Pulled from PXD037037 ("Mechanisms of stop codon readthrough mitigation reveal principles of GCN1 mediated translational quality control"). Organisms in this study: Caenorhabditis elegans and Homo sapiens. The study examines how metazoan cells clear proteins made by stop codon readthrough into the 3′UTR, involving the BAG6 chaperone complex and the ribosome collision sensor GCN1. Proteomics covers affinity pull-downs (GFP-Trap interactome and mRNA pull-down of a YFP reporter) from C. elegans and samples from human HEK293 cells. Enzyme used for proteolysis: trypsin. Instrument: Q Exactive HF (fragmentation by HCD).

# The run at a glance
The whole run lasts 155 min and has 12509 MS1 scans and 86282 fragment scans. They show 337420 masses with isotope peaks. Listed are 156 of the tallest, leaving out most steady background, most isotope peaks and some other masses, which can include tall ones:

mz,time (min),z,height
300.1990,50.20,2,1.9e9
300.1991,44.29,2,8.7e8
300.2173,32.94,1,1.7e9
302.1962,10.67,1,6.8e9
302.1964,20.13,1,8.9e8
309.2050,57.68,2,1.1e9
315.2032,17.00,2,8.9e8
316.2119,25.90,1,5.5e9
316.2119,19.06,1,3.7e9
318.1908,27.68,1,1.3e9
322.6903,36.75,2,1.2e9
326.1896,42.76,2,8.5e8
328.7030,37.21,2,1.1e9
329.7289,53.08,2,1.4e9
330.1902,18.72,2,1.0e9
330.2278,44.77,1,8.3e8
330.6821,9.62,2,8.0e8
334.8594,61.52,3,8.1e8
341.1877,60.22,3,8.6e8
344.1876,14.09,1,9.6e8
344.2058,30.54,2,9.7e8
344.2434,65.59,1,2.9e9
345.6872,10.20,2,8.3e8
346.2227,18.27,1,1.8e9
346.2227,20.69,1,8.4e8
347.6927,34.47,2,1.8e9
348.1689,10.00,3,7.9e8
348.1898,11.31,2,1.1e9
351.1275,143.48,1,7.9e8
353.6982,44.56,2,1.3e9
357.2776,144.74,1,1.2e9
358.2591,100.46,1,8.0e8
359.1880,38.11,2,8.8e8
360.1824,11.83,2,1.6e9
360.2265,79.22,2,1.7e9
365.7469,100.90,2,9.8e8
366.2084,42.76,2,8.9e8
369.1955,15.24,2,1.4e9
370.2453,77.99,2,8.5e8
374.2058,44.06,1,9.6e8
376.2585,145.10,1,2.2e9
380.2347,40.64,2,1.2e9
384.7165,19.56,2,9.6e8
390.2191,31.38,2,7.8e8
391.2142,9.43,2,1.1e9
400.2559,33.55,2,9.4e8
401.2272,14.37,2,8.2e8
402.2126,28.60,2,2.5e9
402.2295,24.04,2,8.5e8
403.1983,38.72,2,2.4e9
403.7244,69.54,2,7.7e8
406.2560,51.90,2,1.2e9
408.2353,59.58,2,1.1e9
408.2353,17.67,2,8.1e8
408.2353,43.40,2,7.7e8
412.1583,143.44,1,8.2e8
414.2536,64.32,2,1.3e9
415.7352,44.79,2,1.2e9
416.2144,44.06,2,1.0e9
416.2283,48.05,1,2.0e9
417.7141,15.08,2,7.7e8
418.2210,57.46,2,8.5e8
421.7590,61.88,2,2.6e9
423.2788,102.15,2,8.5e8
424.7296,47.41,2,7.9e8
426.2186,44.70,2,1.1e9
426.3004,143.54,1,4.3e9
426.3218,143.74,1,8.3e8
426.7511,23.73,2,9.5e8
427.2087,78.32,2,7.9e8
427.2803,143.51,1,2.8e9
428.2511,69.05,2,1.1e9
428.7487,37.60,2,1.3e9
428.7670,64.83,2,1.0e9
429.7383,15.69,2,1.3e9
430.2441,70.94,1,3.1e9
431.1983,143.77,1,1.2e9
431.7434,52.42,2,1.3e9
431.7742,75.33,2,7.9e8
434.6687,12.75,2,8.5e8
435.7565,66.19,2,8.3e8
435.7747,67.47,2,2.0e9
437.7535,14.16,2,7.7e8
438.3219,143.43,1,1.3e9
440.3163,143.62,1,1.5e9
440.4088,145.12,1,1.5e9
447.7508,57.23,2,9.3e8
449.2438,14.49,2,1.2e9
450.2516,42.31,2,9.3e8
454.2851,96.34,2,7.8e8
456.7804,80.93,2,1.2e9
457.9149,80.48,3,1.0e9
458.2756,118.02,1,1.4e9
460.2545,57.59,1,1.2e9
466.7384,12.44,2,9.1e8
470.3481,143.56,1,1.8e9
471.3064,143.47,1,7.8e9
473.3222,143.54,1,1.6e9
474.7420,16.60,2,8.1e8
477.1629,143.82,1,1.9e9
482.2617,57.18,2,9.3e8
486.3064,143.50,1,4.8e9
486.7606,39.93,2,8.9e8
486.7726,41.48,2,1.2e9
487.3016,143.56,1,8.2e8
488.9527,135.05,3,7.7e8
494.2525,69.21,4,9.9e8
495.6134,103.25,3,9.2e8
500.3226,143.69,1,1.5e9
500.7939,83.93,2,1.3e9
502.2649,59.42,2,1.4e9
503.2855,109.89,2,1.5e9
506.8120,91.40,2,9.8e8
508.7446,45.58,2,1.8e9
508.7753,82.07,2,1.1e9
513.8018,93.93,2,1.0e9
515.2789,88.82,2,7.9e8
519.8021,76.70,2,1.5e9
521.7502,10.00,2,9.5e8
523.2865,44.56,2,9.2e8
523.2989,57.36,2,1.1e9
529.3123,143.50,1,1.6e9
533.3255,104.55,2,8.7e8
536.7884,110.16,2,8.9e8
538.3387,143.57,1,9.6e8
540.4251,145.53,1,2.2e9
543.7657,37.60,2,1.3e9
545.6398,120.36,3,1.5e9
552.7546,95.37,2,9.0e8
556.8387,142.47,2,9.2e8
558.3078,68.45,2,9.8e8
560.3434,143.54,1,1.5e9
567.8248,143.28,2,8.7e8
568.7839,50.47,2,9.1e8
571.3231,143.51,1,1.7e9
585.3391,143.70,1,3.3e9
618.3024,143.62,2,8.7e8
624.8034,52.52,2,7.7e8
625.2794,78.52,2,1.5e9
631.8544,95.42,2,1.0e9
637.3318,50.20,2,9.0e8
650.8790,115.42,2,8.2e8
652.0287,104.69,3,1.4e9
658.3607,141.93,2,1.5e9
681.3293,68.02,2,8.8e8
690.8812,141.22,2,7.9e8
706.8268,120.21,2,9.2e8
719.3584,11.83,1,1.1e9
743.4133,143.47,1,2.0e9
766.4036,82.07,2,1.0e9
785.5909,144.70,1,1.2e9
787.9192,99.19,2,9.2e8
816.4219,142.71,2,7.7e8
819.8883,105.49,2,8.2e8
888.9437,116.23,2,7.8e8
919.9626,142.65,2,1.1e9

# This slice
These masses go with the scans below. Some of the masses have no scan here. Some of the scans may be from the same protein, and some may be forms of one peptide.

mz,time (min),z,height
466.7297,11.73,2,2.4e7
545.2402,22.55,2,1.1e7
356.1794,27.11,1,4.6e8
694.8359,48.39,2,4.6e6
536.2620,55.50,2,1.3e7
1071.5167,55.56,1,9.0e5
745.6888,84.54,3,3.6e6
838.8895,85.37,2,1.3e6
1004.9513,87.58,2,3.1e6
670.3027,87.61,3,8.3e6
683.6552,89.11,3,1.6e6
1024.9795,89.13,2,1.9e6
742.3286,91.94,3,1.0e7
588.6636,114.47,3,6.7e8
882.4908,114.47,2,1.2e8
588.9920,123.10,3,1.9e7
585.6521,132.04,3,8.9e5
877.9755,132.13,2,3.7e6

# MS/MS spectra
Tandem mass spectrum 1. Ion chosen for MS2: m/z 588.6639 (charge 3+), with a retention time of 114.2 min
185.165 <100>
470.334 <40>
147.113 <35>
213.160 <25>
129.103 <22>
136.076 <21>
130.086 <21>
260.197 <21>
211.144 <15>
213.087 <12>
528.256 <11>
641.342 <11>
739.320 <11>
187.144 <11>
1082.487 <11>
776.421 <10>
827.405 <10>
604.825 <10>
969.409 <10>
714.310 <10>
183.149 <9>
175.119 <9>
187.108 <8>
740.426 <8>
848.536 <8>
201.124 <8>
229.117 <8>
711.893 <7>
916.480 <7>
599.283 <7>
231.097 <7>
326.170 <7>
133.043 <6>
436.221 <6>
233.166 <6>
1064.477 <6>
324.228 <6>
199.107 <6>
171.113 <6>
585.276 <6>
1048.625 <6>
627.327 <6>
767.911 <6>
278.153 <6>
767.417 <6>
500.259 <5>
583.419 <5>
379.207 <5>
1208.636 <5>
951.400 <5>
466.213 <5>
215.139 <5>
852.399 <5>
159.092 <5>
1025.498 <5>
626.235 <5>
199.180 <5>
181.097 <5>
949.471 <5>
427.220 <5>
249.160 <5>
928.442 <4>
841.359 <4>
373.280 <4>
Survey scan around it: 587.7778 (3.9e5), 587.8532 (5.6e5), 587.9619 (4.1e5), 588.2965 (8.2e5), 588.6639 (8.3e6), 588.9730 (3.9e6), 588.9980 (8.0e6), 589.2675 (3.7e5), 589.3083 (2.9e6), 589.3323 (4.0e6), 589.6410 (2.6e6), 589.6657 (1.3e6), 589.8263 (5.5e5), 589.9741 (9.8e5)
Likeliest peptide: LVETLC(cam)AEHQIPLIK
Match probability: 0.99
Labelled peaks:
ion	m/z
y1-H2O	129.103
y1-NH3	130.086
Imm-C(cam)	133.043
y1	147.113
internal IP-CO	183.149
a2	185.165
y3 2+	187.144
internal VE-CO	201.124
internal IP	211.144
internal ET-H2O	213.087
b2	213.160
internal TL	215.139
internal VE	229.117
internal ET	231.097
y2	260.197
internal IPL	324.228
y3	373.280
internal HQI	379.207
y4	470.334
y5	583.419
y10 2+	604.825
y12 2+	711.893
y13 2+	776.421
y7	848.536
y9	1048.625
y10	1208.636

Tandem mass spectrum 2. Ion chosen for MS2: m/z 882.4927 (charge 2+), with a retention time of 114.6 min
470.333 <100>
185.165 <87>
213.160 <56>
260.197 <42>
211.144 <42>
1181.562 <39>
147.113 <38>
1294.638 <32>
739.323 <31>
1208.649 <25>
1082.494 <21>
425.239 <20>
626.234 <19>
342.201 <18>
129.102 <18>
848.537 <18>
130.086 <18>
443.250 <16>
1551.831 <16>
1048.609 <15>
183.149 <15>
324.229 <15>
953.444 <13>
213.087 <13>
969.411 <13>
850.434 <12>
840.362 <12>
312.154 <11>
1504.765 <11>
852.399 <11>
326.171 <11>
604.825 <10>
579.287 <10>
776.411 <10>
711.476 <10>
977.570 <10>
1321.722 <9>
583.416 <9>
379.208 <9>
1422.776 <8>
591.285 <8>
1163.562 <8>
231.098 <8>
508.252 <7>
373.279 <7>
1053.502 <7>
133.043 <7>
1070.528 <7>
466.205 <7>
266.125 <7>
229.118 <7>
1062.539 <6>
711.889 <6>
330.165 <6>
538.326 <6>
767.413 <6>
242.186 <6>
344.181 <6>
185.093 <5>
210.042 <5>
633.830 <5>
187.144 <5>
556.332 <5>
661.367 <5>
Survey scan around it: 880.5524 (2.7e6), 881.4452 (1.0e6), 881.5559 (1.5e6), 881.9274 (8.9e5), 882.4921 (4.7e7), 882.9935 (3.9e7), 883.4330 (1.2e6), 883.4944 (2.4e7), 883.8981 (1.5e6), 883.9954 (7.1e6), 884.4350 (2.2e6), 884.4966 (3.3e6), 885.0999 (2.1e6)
Same neutral mass as scan 1, in a different charge state and at about the same time. The peaks in common include that scan's y4, y5, y7, y9, y10, y10 2+, y12 2+ and y13 2+.
Likeliest peptide: LVETLC(cam)AEHQIPLIK
Match probability: 0.99
Labelled peaks:
ion	m/z
y1-H2O	129.102
y1-NH3	130.086
Imm-C(cam)	133.043
y1	147.113
internal IP-CO	183.149
a2	185.165
internal IP	211.144
internal ET-H2O	213.087
b2	213.160
internal VE	229.118
internal ET	231.098
y2-H2O	242.186
y2	260.197
internal HQ	266.125
internal VET-H2O	312.154
internal IPL	324.229
internal ETL-H2O	326.171
internal VET	330.165
b3	342.201
internal ETL	344.181
y3	373.279
internal HQI	379.208
b4-H2O	425.239
b4	443.250
internal AEHQ	466.205
y4	470.333
internal EHQI	508.252
b5-H2O	538.326
b5	556.332
y5	583.416
b10 2+	591.285
y10 2+	604.825
y11 2+	661.367
y6	711.476
y12 2+	711.889
y13-H2O 2+	767.413
y13 2+	776.411
y7	848.537
y8	977.570
y9	1048.609
b9	1053.502
b10-H2O	1163.562
b10	1181.562
y10	1208.649
b11	1294.638
y11	1321.722
y12	1422.776
b13	1504.765
y13	1551.831

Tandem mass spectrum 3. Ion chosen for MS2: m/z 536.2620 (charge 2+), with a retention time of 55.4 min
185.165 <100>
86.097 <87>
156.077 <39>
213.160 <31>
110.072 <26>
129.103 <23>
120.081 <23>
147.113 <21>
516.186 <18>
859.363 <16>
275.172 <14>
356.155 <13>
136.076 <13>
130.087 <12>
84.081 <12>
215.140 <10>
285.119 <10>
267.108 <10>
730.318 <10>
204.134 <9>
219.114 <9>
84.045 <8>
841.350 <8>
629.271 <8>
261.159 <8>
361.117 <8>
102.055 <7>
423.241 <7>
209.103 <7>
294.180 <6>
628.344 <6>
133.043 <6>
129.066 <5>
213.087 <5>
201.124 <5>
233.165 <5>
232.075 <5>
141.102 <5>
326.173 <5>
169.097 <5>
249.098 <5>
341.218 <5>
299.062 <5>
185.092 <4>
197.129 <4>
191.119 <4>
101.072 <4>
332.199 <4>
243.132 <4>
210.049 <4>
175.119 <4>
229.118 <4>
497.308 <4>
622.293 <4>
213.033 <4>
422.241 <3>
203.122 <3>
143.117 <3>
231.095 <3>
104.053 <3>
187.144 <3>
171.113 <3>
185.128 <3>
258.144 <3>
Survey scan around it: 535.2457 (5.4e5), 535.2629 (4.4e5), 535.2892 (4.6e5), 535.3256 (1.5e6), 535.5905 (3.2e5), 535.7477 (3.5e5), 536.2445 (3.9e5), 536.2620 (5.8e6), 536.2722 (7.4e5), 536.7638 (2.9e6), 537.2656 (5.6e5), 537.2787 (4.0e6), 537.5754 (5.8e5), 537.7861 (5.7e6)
Compared with scan 1, the neutral mass is about 692.46 Da lighter. The peaks in common include that scan's b2. Moved by the same mass: that scan's y7 to 156.077 (y1 here), y9 to 356.155 (y3 here), y10 to 516.186 (y4 here).
Likeliest peptide: LVETLC(cam)AEH
Match probability: 0.99
Labelled peaks:
ion	m/z
Imm-E-H2O	84.045
Imm-L/I	86.097
Imm-E	102.055
Imm-H	110.072
Imm-C(cam)	133.043
y1	156.077
a2	185.165
internal TL-CO	187.144
internal TL-H2O	197.129
internal VE-CO	201.124
internal ET-H2O	213.087
b2	213.160
internal TL	215.140
internal VE	229.118
internal ET	231.095
internal C(cam)A	232.075
y2-H2O	267.108
y2	285.119
y3	356.155
internal C(cam)AE	361.117
y4	516.186
y5	629.271
y6	730.318
y7-H2O	841.350
y7	859.363

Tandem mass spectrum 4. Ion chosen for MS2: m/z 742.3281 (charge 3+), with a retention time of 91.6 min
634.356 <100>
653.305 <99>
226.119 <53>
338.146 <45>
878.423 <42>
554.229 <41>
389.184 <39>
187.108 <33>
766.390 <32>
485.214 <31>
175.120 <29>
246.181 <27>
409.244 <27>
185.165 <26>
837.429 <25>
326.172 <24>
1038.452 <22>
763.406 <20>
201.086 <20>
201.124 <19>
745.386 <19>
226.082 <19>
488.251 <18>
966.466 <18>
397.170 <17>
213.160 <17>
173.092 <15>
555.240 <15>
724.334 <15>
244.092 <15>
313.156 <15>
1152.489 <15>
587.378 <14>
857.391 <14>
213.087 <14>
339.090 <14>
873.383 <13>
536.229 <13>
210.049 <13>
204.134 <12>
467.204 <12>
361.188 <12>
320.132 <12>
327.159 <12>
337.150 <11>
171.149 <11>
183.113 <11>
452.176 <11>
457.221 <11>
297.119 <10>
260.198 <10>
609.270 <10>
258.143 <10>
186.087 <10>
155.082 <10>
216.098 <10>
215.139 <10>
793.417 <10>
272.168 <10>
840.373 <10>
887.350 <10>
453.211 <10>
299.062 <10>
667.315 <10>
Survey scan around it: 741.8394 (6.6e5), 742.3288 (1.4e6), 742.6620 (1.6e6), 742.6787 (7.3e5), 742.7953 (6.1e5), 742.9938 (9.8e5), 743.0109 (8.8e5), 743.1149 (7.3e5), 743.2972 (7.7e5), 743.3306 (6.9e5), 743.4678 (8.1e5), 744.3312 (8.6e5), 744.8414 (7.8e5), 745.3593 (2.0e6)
Likeliest peptide: no confident match

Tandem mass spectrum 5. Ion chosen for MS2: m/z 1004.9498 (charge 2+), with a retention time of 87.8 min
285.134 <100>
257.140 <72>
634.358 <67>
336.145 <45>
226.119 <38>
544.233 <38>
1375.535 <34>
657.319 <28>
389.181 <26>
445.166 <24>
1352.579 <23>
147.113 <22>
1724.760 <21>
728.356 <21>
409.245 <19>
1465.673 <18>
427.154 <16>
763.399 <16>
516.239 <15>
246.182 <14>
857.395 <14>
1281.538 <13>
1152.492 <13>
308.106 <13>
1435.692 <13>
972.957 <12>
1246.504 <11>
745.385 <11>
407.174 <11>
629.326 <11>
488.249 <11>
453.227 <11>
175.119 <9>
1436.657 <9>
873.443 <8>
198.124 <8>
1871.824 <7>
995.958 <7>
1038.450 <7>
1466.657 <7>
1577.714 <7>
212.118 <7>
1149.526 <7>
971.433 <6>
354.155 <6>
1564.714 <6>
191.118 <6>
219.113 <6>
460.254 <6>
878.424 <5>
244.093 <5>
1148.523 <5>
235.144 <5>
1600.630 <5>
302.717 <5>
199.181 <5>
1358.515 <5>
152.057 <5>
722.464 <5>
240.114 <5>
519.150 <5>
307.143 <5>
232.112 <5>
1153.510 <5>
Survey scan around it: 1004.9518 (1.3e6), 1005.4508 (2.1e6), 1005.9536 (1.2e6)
Likeliest peptide: HFC(cam)VLAENC(cam)DEPQYVK
Match probability: 0.99
Labelled peaks:
ion	m/z
y1	147.113
internal PQ-CO	198.124
internal PQ	226.119
internal EN	244.093
y2	246.182
a2	257.140
b2	285.134
internal FC(cam)	308.106
internal PQY	389.181
internal FC(cam)V	407.174
y3	409.245
b3-H2O	427.154
b3	445.166
internal PQYV	488.249
a4	516.239
internal ENC(cam)D	519.150
b4	544.233
a5	629.326
y5	634.358
b5	657.319
b6	728.356
y6-H2O	745.385
y6	763.399
b7	857.395
y7	878.424
b8	971.433
parent-H2O 2+	995.958
y8	1038.450
y9	1152.492
b10	1246.504
y10	1281.538
y11	1352.579
b11-NH3	1358.515
b11	1375.535
y12	1465.673
y13	1564.714
b13	1600.630
y14	1724.760
y15	1871.824

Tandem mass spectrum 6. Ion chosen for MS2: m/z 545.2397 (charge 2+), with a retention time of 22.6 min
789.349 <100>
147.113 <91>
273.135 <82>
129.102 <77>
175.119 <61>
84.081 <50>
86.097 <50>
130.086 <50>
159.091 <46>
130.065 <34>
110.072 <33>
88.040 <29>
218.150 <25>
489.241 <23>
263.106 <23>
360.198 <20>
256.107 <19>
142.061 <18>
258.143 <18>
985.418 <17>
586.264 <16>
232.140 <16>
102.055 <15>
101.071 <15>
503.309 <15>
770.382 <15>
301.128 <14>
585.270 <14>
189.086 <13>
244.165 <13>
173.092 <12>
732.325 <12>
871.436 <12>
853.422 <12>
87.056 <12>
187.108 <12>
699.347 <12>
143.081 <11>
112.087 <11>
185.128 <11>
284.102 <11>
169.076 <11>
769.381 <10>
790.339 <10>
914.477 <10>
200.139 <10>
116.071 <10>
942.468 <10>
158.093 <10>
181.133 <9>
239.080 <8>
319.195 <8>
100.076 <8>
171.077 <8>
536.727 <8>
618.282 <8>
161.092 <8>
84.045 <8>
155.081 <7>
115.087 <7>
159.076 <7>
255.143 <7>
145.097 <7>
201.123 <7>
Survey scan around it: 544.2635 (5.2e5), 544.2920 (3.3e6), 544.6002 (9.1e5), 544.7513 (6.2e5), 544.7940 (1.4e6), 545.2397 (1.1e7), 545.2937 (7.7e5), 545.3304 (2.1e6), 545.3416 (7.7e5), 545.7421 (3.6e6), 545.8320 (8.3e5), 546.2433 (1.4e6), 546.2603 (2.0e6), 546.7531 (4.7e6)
Likeliest peptide: NWGNEEQGR
Match probability: 0.99
Labelled peaks:
ion	m/z
Imm-E-H2O	84.045
a1	87.056
Imm-Q	101.071
Imm-E	102.055
Imm-R-NH3	112.087
y1-NH3	158.093
Imm-W	159.091
y1	175.119
y2	232.140
a2	273.135
b2-NH3	284.102
b2	301.128
y3	360.198
y4	489.241
parent-NH3 2+	536.727
y5	618.282
y6	732.325
y7	789.349

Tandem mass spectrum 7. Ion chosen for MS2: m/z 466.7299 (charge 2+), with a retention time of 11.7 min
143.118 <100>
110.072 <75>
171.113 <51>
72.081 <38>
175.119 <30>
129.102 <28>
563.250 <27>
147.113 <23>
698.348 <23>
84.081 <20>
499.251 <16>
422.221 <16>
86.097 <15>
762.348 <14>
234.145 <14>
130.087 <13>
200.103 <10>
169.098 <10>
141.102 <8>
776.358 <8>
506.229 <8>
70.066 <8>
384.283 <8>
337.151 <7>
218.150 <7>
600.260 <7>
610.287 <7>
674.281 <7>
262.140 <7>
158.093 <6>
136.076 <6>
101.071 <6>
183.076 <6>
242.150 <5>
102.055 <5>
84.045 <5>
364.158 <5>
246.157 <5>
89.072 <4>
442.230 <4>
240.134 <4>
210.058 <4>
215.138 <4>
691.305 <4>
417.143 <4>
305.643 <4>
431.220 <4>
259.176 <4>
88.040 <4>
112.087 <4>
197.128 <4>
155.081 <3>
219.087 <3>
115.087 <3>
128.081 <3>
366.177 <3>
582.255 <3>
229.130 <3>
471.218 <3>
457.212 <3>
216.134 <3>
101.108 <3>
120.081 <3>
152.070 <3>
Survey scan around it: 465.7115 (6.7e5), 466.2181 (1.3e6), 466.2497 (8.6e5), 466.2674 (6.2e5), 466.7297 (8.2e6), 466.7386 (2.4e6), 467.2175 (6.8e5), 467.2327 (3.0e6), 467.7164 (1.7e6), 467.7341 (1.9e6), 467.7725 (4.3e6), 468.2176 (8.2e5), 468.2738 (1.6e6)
Likeliest peptide: AVAQGPM(ox)DK
Match probability: 0.75
Alternatives: AVAQGP(ox)MDK, 0.25
Same sequence; the site is what is uncertain.
Labelled peaks (top candidate):
ion	m/z
Imm-P	70.066
Imm-V	72.081
Imm-Q-NH3	84.045
Imm-K-NH3	84.081
Imm-D	88.040
Imm-Q	101.071
Imm-K	101.108
y1-H2O	129.102
y1-NH3	130.087
a2	143.118
y1	147.113
internal GP	155.081
b2	171.113
internal AQ	200.103
b3	242.150
y2	262.140
y6-H2O 2+	337.151
internal GPM(ox)D	417.143
y4-CH4SO	442.230
y5-CH4SO	499.251
y4	506.229
y5	563.250
y6-NH3	674.281
y6	691.305
y7-CH4SO	698.348
y7	762.348

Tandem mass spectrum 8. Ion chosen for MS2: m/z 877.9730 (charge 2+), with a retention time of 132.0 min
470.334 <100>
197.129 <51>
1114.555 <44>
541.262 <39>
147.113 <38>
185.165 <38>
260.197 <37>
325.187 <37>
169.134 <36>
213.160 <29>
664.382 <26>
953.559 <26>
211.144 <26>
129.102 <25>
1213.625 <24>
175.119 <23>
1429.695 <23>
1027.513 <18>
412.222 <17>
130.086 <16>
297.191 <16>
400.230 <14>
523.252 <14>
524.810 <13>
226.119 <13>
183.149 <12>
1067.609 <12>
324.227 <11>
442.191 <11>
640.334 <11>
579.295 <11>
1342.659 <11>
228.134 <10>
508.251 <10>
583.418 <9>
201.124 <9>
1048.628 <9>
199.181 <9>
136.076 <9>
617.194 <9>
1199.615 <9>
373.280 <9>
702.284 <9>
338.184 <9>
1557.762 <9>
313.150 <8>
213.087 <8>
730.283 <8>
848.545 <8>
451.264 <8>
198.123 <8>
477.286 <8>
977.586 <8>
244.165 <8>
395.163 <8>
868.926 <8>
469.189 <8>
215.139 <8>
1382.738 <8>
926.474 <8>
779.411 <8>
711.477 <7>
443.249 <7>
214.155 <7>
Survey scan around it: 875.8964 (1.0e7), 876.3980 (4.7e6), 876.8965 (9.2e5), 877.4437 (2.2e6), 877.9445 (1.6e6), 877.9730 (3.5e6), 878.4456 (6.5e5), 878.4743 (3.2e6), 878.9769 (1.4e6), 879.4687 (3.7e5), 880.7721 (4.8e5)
Against scan 1, the neutral mass is about 9.04 Da lighter. Shared peaks include that scan's b2, y1, y2, y3, y4, y5, y7 and y9. Shifted by that mass: that scan's y10 to 1199.615.
Likeliest peptide: LVETLC(triox)AEHQIPLIK
Match probability: 0.90
Labelled peaks:
ion	m/z
y1-H2O	129.102
y1-NH3	130.086
y1	147.113
a2	185.165
b2	213.160
y2	260.197
internal IPL	324.227
y3	373.280
b4	443.249
y4	470.334
internal EHQI	508.251
y9 2+	524.810
y5	583.418
y6	711.477
y7	848.545
y8	977.586
y9	1048.628
y10	1199.615

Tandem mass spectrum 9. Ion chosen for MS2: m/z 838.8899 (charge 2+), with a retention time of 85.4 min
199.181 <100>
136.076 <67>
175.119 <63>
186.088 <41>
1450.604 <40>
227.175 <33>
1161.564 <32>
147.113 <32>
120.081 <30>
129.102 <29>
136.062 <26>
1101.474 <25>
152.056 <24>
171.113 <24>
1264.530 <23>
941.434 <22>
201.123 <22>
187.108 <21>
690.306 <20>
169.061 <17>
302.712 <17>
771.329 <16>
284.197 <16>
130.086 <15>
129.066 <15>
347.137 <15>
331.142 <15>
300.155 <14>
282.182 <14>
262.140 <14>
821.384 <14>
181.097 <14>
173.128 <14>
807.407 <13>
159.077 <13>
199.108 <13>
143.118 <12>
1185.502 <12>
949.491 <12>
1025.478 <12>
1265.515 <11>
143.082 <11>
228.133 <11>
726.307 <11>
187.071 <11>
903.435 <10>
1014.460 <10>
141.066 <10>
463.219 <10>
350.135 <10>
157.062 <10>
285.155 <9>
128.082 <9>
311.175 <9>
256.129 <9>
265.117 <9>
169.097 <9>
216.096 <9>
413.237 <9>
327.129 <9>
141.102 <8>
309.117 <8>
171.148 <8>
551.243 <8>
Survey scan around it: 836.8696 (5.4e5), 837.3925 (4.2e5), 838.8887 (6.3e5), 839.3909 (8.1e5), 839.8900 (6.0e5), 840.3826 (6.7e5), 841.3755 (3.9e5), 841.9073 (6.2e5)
Likeliest peptide: IIGEYC(cam)GLC(cam)K(cm)YDK
Match probability: 0.75
Alternatives: another sequence or form, 0.25
Labelled peaks:
ion	m/z
y1-H2O	129.102
y1-NH3	130.086
Imm-Y	136.076
y1	147.113
a2	199.181
b2	227.175
y2	262.140
b3	284.197
internal IGE	300.155
internal C(cam)GL	331.142
internal GEY	350.135
b4	413.237
internal IGEY	463.219
y8 2+	551.243
y5	771.329
y7	941.434
y8	1101.474
y9	1264.530
y11	1450.604

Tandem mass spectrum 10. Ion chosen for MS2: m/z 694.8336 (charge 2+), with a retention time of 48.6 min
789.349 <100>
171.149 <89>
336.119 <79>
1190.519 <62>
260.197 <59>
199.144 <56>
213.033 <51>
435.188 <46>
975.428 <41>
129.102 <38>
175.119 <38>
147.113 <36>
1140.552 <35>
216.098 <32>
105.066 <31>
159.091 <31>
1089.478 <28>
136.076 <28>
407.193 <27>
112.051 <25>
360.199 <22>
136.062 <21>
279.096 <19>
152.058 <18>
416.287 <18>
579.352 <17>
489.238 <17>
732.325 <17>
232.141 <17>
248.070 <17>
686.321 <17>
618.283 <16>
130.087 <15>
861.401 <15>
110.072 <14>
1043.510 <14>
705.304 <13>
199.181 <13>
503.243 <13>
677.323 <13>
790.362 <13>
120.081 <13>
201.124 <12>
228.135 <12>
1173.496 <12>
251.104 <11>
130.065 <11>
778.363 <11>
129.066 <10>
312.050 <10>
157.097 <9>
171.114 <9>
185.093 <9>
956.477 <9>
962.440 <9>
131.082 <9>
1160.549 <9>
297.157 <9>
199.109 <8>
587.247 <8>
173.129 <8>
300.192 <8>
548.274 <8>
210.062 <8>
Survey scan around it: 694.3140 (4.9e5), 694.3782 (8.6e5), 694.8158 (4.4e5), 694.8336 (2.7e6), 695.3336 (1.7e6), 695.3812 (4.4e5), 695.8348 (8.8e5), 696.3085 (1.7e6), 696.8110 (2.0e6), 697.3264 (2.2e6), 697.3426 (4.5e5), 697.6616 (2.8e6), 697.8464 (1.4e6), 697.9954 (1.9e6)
Relative to scan 6, the neutral mass is about 299.19 Da heavier. Shared peaks include that scan's y1, y2, y3, y4, y5, y6 and y7.
Likeliest peptide: VVTNWGNEEQGR
Match probability: 0.99
Labelled peaks:
ion	m/z
Imm-W	159.091
a2	171.149
y1	175.119
b2	199.144
y2	232.141
b3	300.192
y3	360.199
y4	489.238
y10-NH3 2+	587.247
y5	618.283
parent-NH3 2+	686.321
y6	732.325
y7	789.349
y8	975.428
y9	1089.478
y10-NH3	1173.496
y10	1190.519

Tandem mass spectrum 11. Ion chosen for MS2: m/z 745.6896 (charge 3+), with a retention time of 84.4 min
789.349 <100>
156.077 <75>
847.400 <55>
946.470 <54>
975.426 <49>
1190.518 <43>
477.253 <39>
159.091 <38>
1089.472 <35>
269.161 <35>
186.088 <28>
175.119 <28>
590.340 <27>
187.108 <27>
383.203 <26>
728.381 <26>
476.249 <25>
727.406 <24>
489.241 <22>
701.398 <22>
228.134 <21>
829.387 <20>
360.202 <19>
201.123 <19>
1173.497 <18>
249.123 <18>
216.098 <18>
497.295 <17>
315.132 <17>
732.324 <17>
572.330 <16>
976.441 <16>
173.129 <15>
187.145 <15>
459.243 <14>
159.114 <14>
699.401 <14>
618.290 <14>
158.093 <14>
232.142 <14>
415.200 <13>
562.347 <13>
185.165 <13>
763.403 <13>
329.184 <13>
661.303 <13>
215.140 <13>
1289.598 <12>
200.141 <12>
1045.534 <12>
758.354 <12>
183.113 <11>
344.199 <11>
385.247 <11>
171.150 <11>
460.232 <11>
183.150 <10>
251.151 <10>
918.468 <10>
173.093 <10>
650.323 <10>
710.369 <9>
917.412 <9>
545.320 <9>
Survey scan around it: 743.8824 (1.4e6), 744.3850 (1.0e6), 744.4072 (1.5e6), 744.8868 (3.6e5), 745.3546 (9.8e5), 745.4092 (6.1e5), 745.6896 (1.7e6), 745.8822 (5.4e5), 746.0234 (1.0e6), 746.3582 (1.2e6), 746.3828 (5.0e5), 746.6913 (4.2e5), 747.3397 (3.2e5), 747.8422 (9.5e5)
Relative to scan 10, the neutral mass is about 846.39 Da heavier. The peaks in common include scan 10's y3, y4, y5, y6, y7, y8, y9 and y10. Moved by the same mass: scan 10's b2 to 1045.534 (b10 here).
Likeliest peptide: K(cm)VVGC(cam)SSAVVTNWGNEEQGR
Match probability: 0.75
Alternatives: another sequence or form, 0.25
Labelled peaks:
ion	m/z
y1-NH3	158.093
Imm-W	159.091
a1	159.114
internal VT-CO	173.129
y1	175.119
internal VT-H2O	183.113
internal QG	186.088
internal VT	201.123
internal TN	216.098
y2	232.142
internal EQG	315.132
y3	360.202
b3	385.247
b8-H2O 2+	415.200
y4	489.241
y5	618.290
y6	732.324
b7-H2O	758.354
y7	789.349
b8-H2O	829.387
b8	847.400
a9	918.468
b9	946.470
y8	975.426
b10	1045.534
y9	1089.472
y10-NH3	1173.497
y10	1190.518
y11	1289.598

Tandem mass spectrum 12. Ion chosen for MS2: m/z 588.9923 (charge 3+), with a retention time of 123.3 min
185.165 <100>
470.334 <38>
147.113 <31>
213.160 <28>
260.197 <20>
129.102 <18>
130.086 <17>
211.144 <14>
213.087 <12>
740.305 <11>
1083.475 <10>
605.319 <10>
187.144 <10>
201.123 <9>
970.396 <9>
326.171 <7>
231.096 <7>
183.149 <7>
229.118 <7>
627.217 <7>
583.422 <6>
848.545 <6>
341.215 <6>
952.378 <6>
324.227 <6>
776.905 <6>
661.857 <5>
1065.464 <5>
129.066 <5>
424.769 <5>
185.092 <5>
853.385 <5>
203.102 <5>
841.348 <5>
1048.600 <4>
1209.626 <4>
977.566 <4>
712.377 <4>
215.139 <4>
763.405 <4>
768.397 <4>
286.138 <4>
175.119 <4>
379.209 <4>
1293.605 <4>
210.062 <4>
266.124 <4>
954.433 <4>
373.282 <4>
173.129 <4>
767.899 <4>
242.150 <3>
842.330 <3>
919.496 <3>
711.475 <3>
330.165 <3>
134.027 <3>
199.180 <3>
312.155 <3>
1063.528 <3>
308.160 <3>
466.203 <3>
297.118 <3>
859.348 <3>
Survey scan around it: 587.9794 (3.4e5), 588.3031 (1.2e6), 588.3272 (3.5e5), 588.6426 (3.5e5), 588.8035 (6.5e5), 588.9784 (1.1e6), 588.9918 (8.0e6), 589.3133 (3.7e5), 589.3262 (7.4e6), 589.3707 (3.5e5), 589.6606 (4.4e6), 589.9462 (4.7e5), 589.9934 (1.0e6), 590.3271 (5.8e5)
Likeliest peptide: no peptide assigned

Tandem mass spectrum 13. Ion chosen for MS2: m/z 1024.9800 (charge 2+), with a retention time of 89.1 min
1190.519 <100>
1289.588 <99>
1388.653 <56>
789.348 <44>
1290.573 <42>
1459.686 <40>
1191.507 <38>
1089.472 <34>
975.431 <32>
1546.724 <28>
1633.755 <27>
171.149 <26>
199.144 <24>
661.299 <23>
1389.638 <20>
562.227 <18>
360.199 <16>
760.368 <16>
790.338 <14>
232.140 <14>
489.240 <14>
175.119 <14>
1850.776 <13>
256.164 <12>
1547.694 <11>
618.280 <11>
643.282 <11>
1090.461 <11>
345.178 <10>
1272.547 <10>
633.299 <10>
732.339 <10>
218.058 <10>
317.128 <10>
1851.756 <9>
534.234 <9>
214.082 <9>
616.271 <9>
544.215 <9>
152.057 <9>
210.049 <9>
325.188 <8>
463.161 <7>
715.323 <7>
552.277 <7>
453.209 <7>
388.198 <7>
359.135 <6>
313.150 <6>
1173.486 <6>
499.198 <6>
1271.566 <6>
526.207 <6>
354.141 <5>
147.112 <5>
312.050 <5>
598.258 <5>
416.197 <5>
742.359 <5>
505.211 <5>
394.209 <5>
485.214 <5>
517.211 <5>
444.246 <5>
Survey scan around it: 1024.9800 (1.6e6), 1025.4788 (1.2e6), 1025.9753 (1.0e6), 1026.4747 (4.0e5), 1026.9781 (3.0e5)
Relative to scan 10, the neutral mass is about 660.29 Da heavier. The peaks in common include scan 10's y2, y3, y4, y5, y7, y8, y9 and y10.
Likeliest peptide: VVGC(cam)SSAVVTNWGNEEQGR
Match probability: 0.99
Labelled peaks:
ion	m/z
a2	171.149
y1	175.119
b2	199.144
internal GC(cam)	218.058
y2	232.140
b3	256.164
internal VGC(cam)	317.128
internal SSAV	345.178
y3	360.199
b4	416.197
b5-H2O	485.214
y4	489.240
y5	618.280
a7	633.299
b7-H2O	643.282
b7	661.299
b8-H2O	742.359
b8	760.368
y7	789.348
y8	975.431
y9	1089.472
y10-NH3	1173.486
y10	1190.519
y11-H2O	1271.566
y11	1289.588
y12	1388.653
y13	1459.686
y14	1546.724
y15	1633.755

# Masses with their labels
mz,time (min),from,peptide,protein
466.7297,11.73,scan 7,AVAQGPM(ox)DK (site uncertain),rps-12
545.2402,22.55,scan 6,NWGNEEQGR,rps-12
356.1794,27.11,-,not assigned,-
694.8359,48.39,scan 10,VVTNWGNEEQGR,rps-12
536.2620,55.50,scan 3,LVETLC(cam)AEH,rps-12
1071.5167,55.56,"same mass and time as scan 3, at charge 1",LVETLC(cam)AEH,rps-12
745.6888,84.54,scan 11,K(cm)VVGC(cam)SSAVVTNWGNEEQGR (uncertain),"rps-12, if the peptide is right"
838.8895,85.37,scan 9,IIGEYC(cam)GLC(cam)K(cm)YDK (uncertain),"rps-12, if the peptide is right"
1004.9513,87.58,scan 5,HFC(cam)VLAENC(cam)DEPQYVK,rps-12
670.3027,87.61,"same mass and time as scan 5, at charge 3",HFC(cam)VLAENC(cam)DEPQYVK,rps-12
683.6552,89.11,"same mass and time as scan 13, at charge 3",VVGC(cam)SSAVVTNWGNEEQGR,rps-12
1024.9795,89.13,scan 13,VVGC(cam)SSAVVTNWGNEEQGR,rps-12
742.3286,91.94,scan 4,not assigned,-
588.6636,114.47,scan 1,LVETLC(cam)AEHQIPLIK,rps-12
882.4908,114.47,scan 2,LVETLC(cam)AEHQIPLIK,rps-12
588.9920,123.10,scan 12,not assigned,-
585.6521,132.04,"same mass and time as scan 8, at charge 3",LVETLC(triox)AEHQIPLIK,rps-12
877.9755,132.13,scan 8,LVETLC(triox)AEHQIPLIK,rps-12

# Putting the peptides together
- Scans 1, 2, 3, 5, 6, 7, 8, 10 and 13: 7 peptides of Small ribosomal subunit protein eS12 (rps-12, P49196). These scans cover residues 14-22, 56-86 and 111-129 of its 140 residues. Scans 9 and 11 may belong here too.